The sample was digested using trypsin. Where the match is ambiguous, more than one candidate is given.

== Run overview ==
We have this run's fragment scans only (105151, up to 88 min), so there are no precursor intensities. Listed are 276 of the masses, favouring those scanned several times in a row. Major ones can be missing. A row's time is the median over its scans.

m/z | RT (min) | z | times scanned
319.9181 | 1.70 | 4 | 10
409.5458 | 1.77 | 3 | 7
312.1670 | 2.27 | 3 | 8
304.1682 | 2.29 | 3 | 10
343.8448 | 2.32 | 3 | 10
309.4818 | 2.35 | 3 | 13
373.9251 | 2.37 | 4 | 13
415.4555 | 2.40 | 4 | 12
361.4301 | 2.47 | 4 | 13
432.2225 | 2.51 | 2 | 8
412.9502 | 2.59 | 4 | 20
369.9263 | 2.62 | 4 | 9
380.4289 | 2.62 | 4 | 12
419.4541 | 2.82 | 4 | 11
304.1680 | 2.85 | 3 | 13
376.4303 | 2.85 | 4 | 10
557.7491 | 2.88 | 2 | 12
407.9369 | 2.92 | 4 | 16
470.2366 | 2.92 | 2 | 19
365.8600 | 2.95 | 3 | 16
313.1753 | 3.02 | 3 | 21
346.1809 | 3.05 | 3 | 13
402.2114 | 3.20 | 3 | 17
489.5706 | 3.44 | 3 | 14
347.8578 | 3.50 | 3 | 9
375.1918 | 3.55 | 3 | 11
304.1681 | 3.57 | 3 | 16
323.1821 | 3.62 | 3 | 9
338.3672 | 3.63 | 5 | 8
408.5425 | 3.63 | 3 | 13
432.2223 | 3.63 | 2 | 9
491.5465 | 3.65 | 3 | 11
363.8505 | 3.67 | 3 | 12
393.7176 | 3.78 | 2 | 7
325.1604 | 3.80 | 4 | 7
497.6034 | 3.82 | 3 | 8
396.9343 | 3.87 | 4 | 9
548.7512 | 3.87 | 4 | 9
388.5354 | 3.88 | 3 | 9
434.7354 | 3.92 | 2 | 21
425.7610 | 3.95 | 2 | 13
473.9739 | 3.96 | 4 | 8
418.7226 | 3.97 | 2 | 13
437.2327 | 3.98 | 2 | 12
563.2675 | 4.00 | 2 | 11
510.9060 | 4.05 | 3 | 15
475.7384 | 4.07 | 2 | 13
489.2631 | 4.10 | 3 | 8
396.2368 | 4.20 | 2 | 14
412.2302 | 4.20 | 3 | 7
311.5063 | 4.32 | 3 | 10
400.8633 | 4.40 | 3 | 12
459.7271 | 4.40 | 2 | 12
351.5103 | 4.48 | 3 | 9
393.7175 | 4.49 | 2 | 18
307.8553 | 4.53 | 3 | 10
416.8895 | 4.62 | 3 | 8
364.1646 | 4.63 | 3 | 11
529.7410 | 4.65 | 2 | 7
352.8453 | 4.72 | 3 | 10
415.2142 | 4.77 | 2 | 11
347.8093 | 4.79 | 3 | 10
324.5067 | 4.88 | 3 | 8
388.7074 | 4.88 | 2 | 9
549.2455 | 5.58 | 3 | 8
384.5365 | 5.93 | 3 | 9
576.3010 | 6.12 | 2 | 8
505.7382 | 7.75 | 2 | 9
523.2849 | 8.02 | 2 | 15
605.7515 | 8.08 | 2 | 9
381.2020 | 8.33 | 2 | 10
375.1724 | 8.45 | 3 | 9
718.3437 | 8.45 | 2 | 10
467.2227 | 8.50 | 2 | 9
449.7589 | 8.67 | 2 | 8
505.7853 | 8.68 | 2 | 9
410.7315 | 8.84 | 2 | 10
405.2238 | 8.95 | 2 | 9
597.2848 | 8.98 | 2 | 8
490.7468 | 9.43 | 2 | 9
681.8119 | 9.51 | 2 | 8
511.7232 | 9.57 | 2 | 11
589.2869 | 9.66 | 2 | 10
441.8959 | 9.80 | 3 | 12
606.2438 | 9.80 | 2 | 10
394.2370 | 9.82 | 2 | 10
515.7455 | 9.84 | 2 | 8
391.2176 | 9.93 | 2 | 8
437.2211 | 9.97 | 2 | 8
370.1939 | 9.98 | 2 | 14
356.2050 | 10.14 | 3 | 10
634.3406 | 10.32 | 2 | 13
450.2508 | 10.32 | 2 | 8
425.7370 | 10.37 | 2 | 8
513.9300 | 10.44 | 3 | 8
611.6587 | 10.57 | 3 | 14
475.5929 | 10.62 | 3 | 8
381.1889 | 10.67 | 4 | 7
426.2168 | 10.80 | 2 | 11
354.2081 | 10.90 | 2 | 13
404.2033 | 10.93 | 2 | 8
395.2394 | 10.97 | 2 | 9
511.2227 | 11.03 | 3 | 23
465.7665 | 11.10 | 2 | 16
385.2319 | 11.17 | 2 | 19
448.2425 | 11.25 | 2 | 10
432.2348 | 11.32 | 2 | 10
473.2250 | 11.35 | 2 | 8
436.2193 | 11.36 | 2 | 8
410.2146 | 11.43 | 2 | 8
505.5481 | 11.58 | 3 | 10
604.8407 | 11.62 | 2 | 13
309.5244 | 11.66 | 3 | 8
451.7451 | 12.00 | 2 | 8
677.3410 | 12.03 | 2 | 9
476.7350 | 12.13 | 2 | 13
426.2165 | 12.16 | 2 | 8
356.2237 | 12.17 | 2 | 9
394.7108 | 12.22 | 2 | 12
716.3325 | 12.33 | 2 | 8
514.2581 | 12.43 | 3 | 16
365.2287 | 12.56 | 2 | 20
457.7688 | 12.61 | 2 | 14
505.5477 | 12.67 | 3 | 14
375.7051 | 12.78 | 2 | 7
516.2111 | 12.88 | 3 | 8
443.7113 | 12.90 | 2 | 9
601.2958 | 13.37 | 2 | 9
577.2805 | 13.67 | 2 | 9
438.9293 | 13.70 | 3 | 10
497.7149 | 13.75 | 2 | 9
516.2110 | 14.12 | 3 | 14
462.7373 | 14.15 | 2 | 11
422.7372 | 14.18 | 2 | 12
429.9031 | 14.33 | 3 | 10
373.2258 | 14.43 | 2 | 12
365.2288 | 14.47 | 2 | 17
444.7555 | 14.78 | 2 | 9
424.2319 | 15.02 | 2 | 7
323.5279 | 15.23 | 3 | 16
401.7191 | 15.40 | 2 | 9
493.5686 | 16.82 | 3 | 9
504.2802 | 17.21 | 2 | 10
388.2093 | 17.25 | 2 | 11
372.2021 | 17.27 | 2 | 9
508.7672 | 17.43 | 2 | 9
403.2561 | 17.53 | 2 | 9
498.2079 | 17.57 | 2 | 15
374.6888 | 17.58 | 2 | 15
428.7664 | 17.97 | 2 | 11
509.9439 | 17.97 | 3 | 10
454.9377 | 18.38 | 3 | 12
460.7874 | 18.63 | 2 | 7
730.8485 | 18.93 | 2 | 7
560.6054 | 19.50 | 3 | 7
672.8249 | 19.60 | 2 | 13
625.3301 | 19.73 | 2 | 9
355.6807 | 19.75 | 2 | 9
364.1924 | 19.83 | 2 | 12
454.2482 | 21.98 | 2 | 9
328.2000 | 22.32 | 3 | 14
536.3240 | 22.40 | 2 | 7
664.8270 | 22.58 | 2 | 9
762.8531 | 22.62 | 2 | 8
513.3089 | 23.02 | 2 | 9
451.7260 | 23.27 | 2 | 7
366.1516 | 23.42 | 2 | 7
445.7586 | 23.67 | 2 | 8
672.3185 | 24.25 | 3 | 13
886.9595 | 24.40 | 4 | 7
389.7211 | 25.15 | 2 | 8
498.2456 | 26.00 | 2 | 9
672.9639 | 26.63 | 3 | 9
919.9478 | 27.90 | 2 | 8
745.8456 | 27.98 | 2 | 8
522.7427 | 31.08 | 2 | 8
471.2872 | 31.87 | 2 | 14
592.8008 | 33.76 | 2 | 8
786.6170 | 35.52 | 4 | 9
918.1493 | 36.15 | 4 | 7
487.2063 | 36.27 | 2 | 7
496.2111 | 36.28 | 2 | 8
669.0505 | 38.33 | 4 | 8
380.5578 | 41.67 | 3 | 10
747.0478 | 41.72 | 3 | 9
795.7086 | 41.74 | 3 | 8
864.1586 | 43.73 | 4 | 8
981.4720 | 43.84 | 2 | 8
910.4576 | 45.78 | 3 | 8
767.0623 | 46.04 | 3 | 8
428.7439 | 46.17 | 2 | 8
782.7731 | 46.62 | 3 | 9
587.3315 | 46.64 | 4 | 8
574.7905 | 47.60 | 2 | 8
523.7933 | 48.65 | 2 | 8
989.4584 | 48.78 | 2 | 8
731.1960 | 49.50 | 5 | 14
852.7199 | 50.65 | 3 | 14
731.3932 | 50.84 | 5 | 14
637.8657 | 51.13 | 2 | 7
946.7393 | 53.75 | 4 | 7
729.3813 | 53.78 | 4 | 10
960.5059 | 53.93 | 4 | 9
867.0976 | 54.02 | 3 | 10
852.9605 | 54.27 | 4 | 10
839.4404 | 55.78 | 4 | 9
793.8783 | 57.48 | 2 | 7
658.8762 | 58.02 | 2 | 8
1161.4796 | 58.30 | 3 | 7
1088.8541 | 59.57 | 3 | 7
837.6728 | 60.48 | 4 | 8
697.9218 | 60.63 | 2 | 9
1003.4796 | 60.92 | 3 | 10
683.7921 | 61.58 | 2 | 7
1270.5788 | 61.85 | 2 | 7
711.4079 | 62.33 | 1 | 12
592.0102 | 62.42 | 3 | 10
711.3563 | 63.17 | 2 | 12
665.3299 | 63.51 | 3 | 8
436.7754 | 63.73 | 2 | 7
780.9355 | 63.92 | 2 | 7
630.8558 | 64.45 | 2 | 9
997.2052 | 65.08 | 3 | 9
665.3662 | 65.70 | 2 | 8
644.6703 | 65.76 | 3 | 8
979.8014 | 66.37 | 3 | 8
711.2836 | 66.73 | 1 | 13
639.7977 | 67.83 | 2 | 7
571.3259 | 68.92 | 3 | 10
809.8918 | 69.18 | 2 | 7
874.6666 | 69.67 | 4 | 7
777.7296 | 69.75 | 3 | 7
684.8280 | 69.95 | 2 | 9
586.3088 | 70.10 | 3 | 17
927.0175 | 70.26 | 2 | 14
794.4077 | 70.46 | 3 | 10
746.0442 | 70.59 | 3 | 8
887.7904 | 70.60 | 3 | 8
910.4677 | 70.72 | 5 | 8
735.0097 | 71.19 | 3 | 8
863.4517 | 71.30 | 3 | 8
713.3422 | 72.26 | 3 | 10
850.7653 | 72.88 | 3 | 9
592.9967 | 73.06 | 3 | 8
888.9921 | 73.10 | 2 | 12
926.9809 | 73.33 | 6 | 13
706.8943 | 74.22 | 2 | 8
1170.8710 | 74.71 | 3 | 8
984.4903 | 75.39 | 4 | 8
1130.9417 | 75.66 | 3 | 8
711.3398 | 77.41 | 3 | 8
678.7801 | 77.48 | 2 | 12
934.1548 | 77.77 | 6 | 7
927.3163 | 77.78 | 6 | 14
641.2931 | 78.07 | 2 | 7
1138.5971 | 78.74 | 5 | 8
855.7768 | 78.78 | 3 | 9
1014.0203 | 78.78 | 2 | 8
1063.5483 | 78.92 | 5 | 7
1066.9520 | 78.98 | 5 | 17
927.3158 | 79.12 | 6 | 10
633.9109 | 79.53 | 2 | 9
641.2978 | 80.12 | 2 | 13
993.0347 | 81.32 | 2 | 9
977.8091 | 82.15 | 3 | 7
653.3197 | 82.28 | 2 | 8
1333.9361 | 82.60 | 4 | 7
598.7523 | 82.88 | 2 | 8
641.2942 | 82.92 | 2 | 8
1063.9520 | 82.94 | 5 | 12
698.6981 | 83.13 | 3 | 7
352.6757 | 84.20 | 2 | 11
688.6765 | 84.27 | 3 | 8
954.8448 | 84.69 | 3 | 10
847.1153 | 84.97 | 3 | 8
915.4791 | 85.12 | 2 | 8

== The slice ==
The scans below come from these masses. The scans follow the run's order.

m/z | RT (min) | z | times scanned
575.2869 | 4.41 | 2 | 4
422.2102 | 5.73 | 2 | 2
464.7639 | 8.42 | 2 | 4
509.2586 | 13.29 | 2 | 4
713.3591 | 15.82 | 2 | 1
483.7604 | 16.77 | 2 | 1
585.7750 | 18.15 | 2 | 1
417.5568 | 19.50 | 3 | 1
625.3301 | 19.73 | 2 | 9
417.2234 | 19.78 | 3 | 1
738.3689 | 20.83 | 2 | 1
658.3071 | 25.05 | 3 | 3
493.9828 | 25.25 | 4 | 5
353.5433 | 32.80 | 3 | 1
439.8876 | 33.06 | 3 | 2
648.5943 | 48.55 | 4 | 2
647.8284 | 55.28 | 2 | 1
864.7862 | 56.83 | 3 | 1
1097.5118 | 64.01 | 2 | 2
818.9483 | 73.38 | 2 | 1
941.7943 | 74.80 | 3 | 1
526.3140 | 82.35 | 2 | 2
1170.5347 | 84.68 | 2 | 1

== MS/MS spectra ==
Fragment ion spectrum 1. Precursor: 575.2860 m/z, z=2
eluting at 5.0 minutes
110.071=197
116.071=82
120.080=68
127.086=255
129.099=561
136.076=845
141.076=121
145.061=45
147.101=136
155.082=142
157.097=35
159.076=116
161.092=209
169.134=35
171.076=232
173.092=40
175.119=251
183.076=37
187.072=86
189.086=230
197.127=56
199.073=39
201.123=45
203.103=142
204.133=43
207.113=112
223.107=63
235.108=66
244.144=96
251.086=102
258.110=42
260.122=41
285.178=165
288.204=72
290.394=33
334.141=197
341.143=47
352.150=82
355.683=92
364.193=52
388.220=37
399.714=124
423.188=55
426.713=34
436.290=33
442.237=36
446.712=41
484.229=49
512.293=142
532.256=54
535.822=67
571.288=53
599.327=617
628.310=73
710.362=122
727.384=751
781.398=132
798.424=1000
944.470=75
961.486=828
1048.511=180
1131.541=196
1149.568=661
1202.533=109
Match: TSYAQSSHIR
Reliability: 99%
Assignments: y7 at 798.424, imm Y at 136.076, y8 at 961.486, y6 at 727.384, prec at 1149.568, y5 at 599.327, y1 at 175.119, b2-H2O at 171.076, b2 at 189.086, a2 at 161.092, b3-H2O at 334.141, imm H at 110.071, y9 at 1048.511, y4 at 512.293, y7-NH3 at 781.398, y7 2+ at 399.714, y6-NH3 at 710.362, int. YA-CO at 207.113, y6-NH3 2+ at 355.683, b3 at 352.150, y2 at 288.204, int. YA at 235.108, b4 at 423.188, y6 2+ at 364.193

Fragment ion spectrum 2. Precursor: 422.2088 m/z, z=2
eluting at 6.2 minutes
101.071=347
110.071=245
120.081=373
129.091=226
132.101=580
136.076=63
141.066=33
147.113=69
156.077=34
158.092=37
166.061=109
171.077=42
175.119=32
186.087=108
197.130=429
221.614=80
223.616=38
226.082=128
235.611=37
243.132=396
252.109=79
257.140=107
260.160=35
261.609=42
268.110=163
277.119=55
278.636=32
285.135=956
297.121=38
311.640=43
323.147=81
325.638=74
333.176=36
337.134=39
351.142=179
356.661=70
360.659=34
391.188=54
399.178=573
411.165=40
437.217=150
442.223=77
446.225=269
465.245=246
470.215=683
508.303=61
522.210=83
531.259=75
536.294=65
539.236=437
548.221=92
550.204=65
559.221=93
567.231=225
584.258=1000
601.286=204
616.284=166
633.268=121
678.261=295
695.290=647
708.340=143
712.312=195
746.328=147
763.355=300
Match: FHNANQL
Reliability: 98%
Assignments: b5 at 584.258, b2 at 285.135, b4 at 470.215, b6-NH3 at 695.290, y1 at 132.101, b3 at 399.178, y2-NH3 at 243.132, imm F at 120.081, imm Q at 101.071, imm H at 110.071, b5-NH3 at 567.231, b6 at 712.312, int. NA at 186.087, a2 at 257.140, int. HNA at 323.147, int. HN at 252.109, a4 at 442.223, b6 2+ at 356.661, b4 2+ at 235.611, int. NA-CO at 158.092, y2 at 260.160

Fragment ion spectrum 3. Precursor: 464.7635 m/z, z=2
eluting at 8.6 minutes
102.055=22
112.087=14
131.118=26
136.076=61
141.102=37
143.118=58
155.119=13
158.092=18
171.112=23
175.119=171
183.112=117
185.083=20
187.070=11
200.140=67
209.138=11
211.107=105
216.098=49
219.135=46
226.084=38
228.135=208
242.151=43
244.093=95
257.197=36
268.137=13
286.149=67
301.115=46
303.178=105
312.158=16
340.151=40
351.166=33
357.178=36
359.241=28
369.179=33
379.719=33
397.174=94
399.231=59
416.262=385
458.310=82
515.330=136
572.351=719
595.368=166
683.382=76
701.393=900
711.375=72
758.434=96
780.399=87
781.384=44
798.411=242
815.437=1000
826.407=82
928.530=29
Match: INEGVLQR
Reliability: 99%
Assignments: y7 at 815.437, y6 at 701.393, y5 at 572.351, y3 at 416.262, y7-NH3 at 798.411, b2 at 228.135, y1 at 175.119, y4 at 515.330, b2-NH3 at 211.107, y2 at 303.178, int. NE at 244.093, b4-NH3 at 397.174, y6-H2O at 683.382, y2-NH3 at 286.149, a2 at 200.140, y3-NH3 at 399.231, int. NE-CO at 216.098, int. NEG at 301.115, int. LQ at 242.151, b3-NH3 at 340.151, int. NE-H2O at 226.084, b3 at 357.178, imm E at 102.055, y1-NH3 at 158.092, imm R-NH3 at 112.087, int. EG at 187.070

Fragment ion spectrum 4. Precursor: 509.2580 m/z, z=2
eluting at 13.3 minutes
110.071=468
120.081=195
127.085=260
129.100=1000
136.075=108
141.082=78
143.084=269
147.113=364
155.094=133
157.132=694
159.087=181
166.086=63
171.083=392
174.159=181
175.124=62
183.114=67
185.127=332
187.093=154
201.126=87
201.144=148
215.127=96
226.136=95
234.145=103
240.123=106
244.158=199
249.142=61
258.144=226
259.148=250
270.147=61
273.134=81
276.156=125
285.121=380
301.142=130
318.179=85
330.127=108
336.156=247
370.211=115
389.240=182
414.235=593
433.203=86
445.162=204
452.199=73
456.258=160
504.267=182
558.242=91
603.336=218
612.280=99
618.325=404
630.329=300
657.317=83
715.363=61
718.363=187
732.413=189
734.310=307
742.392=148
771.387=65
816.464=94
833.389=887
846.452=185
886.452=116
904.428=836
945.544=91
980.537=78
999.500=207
Match: LADDVDLEK
Reliability: 99%
Assignments: y7 at 833.389, y8 at 904.428, a2 at 157.132, y1 at 147.113, b2 at 185.127, y2-H2O at 258.144, y5 at 603.336, y6 at 718.363, y4 at 504.267, y3 at 389.240, y2 at 276.156, int. DDV at 330.127

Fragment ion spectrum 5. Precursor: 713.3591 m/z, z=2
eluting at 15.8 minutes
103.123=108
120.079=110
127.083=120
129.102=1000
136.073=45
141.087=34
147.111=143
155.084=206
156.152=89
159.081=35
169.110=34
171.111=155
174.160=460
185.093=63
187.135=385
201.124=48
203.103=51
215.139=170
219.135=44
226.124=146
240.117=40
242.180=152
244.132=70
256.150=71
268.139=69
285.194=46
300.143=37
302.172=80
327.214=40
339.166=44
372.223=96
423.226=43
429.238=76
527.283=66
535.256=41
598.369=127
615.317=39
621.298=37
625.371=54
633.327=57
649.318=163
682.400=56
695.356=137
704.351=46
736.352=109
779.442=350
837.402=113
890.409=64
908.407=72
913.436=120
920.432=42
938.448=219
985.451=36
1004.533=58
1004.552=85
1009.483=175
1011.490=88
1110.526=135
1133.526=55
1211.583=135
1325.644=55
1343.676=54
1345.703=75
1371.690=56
Match: TLTTATTSPEFEK
Reliability: 99%
Assignments: y1-H2O at 129.102, y8 at 938.448, y9 at 1009.483, b2 at 215.139, y5 at 649.318, y1 at 147.111, y11 at 1211.583, y10 at 1110.526, y7 at 837.402, imm F at 120.079, y6 at 736.352, prec-H2O 2+ at 704.351, y3 at 423.226, y8-H2O at 920.432

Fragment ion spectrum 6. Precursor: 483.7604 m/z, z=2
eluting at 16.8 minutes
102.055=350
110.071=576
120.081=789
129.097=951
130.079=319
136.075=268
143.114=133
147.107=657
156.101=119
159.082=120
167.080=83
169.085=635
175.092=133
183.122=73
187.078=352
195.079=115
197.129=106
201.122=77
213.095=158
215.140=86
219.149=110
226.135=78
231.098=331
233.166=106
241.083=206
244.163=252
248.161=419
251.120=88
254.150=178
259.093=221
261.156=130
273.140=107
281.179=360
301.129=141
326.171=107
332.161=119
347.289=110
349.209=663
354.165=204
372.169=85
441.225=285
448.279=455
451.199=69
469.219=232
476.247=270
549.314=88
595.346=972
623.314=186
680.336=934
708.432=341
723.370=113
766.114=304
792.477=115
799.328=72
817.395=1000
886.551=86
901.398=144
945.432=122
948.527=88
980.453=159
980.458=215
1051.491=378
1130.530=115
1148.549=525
Match: EEIFVTTK
Reliability: 99%
Assignments: y5 at 595.346, imm F at 120.081, y3 at 349.209, y4 at 448.279, y2 at 248.161, a1 at 102.055, y6 at 708.432, a2 at 231.098, b2 at 259.093, b2-H2O at 241.083, b3-H2O at 354.165

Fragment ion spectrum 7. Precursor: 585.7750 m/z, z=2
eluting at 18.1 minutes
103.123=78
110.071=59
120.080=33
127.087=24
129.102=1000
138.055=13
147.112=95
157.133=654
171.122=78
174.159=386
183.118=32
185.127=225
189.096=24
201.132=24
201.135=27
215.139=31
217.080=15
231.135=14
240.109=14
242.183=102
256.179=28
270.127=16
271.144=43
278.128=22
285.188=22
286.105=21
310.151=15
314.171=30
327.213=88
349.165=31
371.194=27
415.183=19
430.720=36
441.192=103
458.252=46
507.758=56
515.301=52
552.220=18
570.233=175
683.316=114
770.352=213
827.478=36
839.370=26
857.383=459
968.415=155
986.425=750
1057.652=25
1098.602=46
Match: AIESSIEYCR
Reliability: 99%
Assignments: y8 at 986.425, a2 at 157.133, y7 at 857.383, b2 at 185.127, y6 at 770.352, y4 at 570.233, y8-H2O at 968.415, y5 at 683.316, y3 at 441.192, b3 at 314.171, y7-H2O at 839.370, y2 at 278.128, y4-H2O at 552.220, int. ES at 217.080

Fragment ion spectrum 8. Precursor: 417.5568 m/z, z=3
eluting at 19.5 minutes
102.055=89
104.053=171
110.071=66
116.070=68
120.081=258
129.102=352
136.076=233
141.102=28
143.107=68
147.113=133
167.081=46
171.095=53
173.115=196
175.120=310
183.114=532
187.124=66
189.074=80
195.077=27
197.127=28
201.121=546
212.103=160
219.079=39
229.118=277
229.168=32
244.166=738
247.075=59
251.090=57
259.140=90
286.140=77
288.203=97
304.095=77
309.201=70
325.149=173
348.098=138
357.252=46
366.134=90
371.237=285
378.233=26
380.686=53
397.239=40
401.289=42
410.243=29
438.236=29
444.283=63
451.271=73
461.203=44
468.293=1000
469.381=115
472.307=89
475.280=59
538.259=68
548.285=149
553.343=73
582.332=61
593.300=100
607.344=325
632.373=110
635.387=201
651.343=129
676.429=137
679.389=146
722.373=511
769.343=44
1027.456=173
Match: EVNLDPNPPVR isolated at M+1
Reliability: 99%
Assignments: y4 at 468.293, a2 at 201.121, y1 at 175.120, y3 at 371.237, b2 at 229.118, b3-H2O at 325.149, y6 at 679.389, a1 at 102.055, y4-NH3 at 451.271, y5 at 582.332, b4-H2O at 438.236

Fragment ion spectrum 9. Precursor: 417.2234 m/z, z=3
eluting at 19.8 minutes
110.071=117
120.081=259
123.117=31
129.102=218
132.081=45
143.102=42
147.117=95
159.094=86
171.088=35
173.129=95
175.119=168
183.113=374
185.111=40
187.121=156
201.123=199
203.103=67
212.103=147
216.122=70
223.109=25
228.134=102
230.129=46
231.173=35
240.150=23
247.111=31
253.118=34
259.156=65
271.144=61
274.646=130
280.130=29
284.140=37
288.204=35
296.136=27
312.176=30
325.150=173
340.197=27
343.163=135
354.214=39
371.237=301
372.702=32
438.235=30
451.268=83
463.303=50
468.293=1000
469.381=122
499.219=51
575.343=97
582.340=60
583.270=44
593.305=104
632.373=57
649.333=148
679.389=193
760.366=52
Match: EVNLDPNPPVR
Reliability: 99%
Assignments: y4 at 468.293, y3 at 371.237, a2 at 201.123, y6 at 679.389, b3-H2O at 325.150, y1 at 175.119, int. PN at 212.103, b3 at 343.163, int. NL at 228.134, y4-NH3 at 451.268, y5 at 582.340, y3-NH3 at 354.214, b4-H2O at 438.235, y6 2+ at 340.197

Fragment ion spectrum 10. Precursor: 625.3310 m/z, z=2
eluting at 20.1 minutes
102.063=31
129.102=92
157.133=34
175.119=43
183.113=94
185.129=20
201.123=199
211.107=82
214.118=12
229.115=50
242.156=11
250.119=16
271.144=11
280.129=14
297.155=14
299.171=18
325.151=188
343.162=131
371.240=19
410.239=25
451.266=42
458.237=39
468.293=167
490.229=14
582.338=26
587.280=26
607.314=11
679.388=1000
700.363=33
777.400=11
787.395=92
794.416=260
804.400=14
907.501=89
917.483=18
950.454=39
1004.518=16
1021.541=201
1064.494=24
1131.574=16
Same neutral mass as scan 9, at another charge and at about the same time. Recurring here: scan 9's b3, y1, y3, y4, y5 and y6.
Match: EVNLDPNPPVR
Reliability: 99%
Assignments: y6 at 679.388, y7 at 794.416, y9 at 1021.541, a2 at 201.123, b3-H2O at 325.151, y4 at 468.293, b3 at 343.162, y8 at 907.501, b2-H2O at 211.107, b2 at 229.115, y1 at 175.119, y4-NH3 at 451.266, y5 at 582.338, y3 at 371.240, y9-NH3 at 1004.518, int. VN at 214.118

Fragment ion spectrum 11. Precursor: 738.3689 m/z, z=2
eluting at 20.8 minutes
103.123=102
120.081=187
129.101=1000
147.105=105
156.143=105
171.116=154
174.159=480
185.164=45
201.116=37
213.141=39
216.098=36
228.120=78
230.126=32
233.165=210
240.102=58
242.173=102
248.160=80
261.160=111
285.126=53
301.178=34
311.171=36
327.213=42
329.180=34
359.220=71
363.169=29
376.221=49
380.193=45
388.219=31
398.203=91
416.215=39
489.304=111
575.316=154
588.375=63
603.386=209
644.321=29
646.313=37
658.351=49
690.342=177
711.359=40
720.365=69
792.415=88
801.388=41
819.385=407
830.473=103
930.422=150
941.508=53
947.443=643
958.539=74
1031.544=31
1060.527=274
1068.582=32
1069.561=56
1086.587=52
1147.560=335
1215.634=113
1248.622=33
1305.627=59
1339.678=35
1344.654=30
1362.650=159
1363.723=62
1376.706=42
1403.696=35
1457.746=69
Match: IGGTSLQEDSEALR
Reliability: 99%
Assignments: y8 at 947.443, y7 at 819.385, y10 at 1147.560, y9 at 1060.527, y6 at 690.342, y13 at 1362.650, b2 at 171.116, y5 at 575.316, y8-NH3 at 930.422, b5-H2O at 398.203, y12 at 1305.627, b5 at 416.215, int. GGT at 216.098, b4-H2O at 311.171, b4 at 329.180, a5 at 388.219

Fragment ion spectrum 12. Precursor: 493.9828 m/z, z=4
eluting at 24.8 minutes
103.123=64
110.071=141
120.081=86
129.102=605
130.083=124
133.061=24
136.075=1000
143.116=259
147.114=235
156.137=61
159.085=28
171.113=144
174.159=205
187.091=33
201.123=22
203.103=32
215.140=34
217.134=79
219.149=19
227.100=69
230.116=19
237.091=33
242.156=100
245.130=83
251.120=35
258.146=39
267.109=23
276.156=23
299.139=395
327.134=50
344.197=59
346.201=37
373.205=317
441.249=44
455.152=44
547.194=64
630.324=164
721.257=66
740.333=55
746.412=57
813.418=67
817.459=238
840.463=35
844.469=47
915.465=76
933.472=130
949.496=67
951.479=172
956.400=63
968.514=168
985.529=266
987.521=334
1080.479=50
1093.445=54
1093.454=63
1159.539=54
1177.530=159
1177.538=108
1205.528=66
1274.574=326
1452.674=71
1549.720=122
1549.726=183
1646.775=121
Match: YYPPFVLHESHDDPEK
Reliability: 99%
Assignments: imm Y at 136.075, y1-H2O at 129.102, a2 at 299.139, y3 at 373.205, y1 at 147.114, y13 at 1549.726, imm H at 110.071, y14 at 1646.775, imm F at 120.081, y12 at 1452.674, y8 at 956.400, y9 at 1093.454, int. PFV at 344.197, y6 at 740.333, b2 at 327.134, int. PPFV at 441.249, int. SHDD at 455.152, y2-H2O at 258.146, y2 at 276.156

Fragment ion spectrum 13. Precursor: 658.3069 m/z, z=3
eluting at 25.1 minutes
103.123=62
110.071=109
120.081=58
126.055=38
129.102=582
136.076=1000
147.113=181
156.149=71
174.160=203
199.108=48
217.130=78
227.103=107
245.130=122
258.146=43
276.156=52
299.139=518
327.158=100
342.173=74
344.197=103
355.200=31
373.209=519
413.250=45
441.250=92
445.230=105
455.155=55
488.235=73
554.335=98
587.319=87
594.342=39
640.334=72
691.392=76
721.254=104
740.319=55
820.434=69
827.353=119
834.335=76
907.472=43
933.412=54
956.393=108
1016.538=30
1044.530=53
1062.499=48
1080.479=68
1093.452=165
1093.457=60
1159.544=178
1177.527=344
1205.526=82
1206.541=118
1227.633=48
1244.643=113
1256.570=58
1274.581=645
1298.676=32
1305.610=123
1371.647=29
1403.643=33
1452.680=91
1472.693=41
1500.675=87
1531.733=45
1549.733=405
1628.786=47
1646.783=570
Same neutral mass as scan 12, in a different charge state and at about the same time. Shared peaks include scan 12's y2, y3, y6, y8, y9, y12, y13 and y14.
Match: YYPPFVLHESHDDPEK
Reliability: 99%
Assignments: imm Y at 136.076, y1-H2O at 129.102, y14 at 1646.783, y3 at 373.209, a2 at 299.139, y13 at 1549.733, y1 at 147.113, y9 at 1093.452, y11 at 1305.610, int. PF at 245.130, y7 at 827.353, y10 at 1206.541, imm H at 110.071, y8 at 956.393, int. PE at 227.103, int. PFV at 344.197, int. PPFVL at 554.335, int. PPFV at 441.250, y12 at 1452.680, int. PPFVLH at 691.392, y4 at 488.235, imm F at 120.081, int. SHDD at 455.155, y6 at 740.319, y2 at 276.156, int. PE-CO at 199.108, y14-H2O at 1628.786, y13-H2O at 1531.733, y2-H2O at 258.146, int. PFVLH at 594.342, y3-H2O at 355.200

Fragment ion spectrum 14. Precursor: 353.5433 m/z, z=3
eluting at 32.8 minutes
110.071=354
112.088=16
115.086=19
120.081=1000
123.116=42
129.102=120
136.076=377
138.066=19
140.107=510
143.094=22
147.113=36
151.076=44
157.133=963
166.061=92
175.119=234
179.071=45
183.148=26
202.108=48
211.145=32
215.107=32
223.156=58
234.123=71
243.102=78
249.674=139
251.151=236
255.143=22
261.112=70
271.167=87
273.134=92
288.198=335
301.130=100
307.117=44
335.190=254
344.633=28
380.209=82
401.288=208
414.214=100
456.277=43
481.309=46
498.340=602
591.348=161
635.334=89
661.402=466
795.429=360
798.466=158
Match: FLHYPLIR
Reliability: 99%
Assignments: imm F at 120.081, y4 at 498.340, y5 at 661.402, imm Y at 136.076, imm H at 110.071, y2 at 288.198, int. LH at 251.151, y1 at 175.119, y3 at 401.288, y6 at 798.466, y4 2+ at 249.674, int. LHY at 414.214, int. HY at 301.130, int. HY-CO at 273.134, b3-H2O at 380.209, int. LH-CO at 223.156, y4-NH3 at 481.309, y7 2+ at 456.277, int. PL at 211.145, int. PL-CO at 183.148, imm R-NH3 at 112.088

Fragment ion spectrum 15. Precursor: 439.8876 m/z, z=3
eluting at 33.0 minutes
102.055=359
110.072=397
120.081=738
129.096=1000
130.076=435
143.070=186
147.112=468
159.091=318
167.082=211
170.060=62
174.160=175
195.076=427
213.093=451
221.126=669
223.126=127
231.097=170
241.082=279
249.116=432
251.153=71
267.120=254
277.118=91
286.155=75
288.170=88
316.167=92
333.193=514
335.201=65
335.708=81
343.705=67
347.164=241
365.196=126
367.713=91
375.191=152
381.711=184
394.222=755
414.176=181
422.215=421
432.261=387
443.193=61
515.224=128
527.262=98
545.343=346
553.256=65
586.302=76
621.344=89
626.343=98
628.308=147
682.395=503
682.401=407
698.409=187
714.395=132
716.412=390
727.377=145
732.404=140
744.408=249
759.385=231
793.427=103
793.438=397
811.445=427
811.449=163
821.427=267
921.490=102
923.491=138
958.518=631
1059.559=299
Match: EETFEHIVWK
Reliability: 99%
Assignments: imm F at 120.081, y7 at 958.518, y2 at 333.193, y1 at 147.112, y6 at 811.445, y5 at 682.401, y6-H2O at 793.438, imm H at 110.072, y3 at 432.261, a1 at 102.055, y4 at 545.343, imm W at 159.091, y8 at 1059.559, b2-H2O at 241.082, int. FEH at 414.176, a2 at 231.097, int. TFEH at 515.224, int. FEHI at 527.262, y2-NH3 at 316.167

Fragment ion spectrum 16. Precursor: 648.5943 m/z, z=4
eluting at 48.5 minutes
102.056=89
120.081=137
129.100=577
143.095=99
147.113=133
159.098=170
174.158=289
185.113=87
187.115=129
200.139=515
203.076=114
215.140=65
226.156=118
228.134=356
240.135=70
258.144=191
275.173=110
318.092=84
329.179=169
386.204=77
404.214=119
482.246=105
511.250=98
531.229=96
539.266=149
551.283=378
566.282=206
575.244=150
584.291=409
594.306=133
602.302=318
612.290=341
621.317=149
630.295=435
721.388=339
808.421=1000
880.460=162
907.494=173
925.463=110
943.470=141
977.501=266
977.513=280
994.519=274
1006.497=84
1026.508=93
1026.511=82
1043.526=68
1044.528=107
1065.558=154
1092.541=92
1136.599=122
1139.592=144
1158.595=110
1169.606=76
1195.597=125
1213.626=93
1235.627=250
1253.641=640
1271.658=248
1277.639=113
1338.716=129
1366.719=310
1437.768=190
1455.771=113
Match: NLTPKPTSTTETIAAASVSAVFEQK
Reliability: 99%
Assignments: y7 at 808.421, b12-H2O at 1253.641, a2 at 200.139, y4 at 551.283, b2 at 228.134, y6 at 721.388, b13-H2O at 1366.719, y9 at 994.519, y9-NH3 at 977.501, b12 at 1271.658, y2-NH3 at 258.144, b14-H2O at 1437.768, y8 at 907.494, b3 at 329.179, y10 at 1065.558, imm F at 120.081, y1 at 147.113, y11 at 1136.599, y3 at 404.214, int. PK at 226.156, b14 at 1455.771, y2 at 275.173, imm E at 102.056, y3-H2O at 386.204, int. LT at 215.140

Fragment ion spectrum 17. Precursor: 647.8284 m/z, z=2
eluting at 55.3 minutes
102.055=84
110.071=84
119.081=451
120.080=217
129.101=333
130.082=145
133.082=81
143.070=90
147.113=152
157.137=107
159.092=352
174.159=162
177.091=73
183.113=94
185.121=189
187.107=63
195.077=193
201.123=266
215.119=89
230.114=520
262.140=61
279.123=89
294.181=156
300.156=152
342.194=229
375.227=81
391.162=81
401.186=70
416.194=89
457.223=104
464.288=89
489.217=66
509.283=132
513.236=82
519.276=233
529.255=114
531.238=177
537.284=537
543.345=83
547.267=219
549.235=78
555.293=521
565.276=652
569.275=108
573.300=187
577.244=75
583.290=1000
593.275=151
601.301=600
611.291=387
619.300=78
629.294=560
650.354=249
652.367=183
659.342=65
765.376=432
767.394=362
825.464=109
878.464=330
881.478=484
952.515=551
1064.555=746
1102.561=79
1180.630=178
Match: TQWLDFGALDK isolated at M+1
Reliability: 99%
Assignments: y9 at 1064.555, b2 at 230.114, y7 at 765.376, imm W at 159.092, y1-H2O at 129.101, y8 at 878.464, y6 at 650.354, imm F at 120.080, int. ALD at 300.156, y1 at 147.113, b3 at 416.194, int. DFGA at 391.162, y3 at 375.227, y2 at 262.140

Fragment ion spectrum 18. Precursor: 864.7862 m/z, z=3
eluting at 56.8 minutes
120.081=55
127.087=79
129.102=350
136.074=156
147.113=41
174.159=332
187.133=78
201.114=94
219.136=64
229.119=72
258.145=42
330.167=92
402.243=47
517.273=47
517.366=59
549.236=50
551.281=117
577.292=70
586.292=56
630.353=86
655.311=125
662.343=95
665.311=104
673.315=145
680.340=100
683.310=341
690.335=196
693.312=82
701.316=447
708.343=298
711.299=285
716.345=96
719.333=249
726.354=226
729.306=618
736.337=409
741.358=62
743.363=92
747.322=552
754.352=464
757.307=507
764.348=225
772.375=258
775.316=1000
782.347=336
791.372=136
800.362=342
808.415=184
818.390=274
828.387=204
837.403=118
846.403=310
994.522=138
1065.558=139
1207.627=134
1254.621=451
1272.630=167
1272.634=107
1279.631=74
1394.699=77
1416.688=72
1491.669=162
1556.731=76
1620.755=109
Relative to scan 16, this peptide measures about 0.99 Da heavier. Shared peaks include scan 16's y1, y4, y7, y9 and y10. Moved by the same mass: scan 16's b2 to 229.119, b3 to 330.167, b12 to 1272.630.
Match: N[Deamidated]LTPKPTSTTETIAAASVSAVFEQK
Reliability: 90%
Assignments: b12-H2O at 1254.621, y1-H2O at 129.102, y7 at 808.415, b12 at 1272.630, y10 at 1065.558, y9 at 994.522, y12 at 1207.627, y4 at 551.281, b3 at 330.167, b2 at 229.119, b11-H2O 2+ at 577.292, b11 2+ at 586.292, imm F at 120.081, y2-NH3 at 258.145, y1 at 147.113

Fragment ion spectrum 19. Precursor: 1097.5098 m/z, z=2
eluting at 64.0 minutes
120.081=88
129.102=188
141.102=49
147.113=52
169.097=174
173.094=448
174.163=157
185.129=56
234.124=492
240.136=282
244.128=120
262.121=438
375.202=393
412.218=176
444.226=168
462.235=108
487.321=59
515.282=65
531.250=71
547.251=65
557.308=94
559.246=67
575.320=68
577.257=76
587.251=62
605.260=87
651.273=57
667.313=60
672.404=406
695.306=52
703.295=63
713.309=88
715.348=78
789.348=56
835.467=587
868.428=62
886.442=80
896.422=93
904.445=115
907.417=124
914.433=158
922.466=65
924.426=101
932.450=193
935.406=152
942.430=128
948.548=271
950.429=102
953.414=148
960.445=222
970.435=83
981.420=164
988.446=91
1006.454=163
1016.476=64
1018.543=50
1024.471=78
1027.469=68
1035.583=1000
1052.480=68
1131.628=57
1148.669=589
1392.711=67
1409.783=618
Match: unidentified

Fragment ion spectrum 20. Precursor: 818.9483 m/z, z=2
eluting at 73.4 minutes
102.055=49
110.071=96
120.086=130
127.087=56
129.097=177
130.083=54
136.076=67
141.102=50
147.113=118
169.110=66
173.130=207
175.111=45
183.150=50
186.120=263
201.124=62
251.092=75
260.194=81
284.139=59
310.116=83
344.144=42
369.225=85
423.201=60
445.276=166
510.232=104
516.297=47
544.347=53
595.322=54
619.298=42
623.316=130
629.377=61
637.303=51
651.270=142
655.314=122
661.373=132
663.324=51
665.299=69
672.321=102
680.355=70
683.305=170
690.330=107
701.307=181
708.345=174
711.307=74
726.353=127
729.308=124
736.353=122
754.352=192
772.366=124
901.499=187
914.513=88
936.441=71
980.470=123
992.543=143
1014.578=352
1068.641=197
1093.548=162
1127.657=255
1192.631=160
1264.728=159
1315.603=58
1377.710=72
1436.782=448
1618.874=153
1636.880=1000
Match: SLN[Deamidated]GHLLDELVGQLK
Reliability: 99%
Assignments: y13 at 1436.782, y9 at 1014.578, y10 at 1127.657, a2 at 173.130, y8 at 901.499, y4 at 445.276, b10 at 1093.548, b11 at 1192.631, y11 at 1264.728, y12 2+ at 661.373, b6 at 623.316, b9 at 980.470, y1 at 147.113, b5 at 510.232, imm H at 110.071, int. N[Deamidated]GH at 310.116, y2 at 260.194, b13 at 1377.710, b13-H2O 2+ at 680.355, b2 at 201.124, int. LN[Deamidated]GH at 423.201, a6 at 595.322, y5 at 544.347, imm E at 102.055

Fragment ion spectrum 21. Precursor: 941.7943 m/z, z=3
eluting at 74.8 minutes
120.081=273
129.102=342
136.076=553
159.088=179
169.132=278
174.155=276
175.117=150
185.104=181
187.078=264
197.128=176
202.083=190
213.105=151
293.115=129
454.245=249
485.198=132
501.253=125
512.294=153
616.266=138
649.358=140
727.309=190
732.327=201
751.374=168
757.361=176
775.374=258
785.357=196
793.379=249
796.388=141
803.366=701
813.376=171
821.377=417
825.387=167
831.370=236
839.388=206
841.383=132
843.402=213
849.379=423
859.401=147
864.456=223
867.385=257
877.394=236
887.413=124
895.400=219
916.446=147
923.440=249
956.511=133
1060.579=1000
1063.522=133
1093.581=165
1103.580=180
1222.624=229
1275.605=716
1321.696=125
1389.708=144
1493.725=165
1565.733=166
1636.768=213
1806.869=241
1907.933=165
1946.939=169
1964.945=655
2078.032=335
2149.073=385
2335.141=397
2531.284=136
Match: YEPVWAIGTGLAATSDDAQDIHHSIR
Reliability: 99%
Assignments: y19 at 1964.945, imm Y at 136.076, y22 at 2335.141, y21 at 2149.073, y20 at 2078.032, int. PVWA at 454.245, y17 at 1806.869, y15 at 1636.768, b19 at 1946.939, y14 at 1565.733, y18 at 1907.933, y4 at 512.294, y1 at 175.117, b8 at 916.446, y5 at 649.358, y24 at 2531.284, b2 at 293.115

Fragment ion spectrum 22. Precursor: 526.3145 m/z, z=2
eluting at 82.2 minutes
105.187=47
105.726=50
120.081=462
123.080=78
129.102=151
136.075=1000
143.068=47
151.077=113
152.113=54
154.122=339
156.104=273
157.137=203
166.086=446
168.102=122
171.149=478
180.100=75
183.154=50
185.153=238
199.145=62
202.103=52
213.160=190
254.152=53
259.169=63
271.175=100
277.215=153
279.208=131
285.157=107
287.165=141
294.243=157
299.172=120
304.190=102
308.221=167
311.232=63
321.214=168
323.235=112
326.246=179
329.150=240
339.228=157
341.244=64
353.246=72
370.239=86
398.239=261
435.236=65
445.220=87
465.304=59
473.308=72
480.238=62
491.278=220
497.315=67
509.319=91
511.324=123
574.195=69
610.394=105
Match: LVLVNAIYF
Reliability: 99%
Assignments: imm Y at 136.075, imm F at 120.081, y1 at 166.086, int. LVNA at 398.239, y2 at 329.150, b2 at 213.160, b3 at 326.246, int. NAI at 299.172, int. VNA at 285.157, b6 at 610.394

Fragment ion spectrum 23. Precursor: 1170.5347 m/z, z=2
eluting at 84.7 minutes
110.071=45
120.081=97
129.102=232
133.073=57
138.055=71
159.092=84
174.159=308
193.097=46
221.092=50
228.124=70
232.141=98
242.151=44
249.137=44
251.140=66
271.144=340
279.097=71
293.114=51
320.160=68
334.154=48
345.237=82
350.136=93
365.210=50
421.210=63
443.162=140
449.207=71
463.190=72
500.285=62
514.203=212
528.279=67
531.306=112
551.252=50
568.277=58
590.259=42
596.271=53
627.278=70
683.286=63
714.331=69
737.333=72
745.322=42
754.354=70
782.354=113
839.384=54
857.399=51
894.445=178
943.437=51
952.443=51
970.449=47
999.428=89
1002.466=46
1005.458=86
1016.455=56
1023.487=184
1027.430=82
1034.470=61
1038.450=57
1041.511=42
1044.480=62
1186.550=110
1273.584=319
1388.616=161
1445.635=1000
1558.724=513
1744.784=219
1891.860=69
Match: VGYEFWLGDSYESFEWLGR
Reliability: 99%
Assignments: y12 at 1445.635, y13 at 1558.724, y10 at 1273.584, a2 at 129.102, y14 at 1744.784, y8 at 1023.487, y7 at 894.445, y11 at 1388.616, b6 at 782.354, y4 at 531.306, y9 at 1186.550, y2 at 232.141, imm F at 120.081, int. GYE at 350.136, imm W at 159.092, b4 at 449.207, a6 at 754.354, y15 at 1891.860, b3 at 320.160, a4 at 421.210, a5 at 568.277, b5 at 596.271, int. YE at 293.114, b8 at 952.443, int. GY at 221.092, int. FW at 334.154, int. GY-CO at 193.097

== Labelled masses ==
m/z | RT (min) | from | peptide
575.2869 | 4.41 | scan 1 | TSYAQSSHIR
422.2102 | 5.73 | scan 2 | FHNANQL
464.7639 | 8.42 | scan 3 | INEGVLQR
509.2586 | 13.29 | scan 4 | LADDVDLEK
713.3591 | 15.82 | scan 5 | TLTTATTSPEFEK
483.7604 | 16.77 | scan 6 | EEIFVTTK
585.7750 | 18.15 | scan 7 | AIESSIEYCR
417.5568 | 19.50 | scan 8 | EVNLDPNPPVR isolated at M+1
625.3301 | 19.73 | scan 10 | EVNLDPNPPVR
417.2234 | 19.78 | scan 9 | EVNLDPNPPVR
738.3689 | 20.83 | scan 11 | IGGTSLQEDSEALR
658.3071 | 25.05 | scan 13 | YYPPFVLHESHDDPEK
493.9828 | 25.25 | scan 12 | YYPPFVLHESHDDPEK
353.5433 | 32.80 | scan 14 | FLHYPLIR
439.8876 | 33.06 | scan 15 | EETFEHIVWK
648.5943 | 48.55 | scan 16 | NLTPKPTSTTETIAAASVSAVFEQK
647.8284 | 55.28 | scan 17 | TQWLDFGALDK isolated at M+1
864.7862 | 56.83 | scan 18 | N[Deamidated]LTPKPTSTTETIAAASVSAVFEQK
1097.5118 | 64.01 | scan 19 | unknown
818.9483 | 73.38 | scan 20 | SLN[Deamidated]GHLLDELVGQLK
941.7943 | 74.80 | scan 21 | YEPVWAIGTGLAATSDDAQDIHHSIR
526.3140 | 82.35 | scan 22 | LVLVNAIYF
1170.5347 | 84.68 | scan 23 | VGYEFWLGDSYESFEWLGR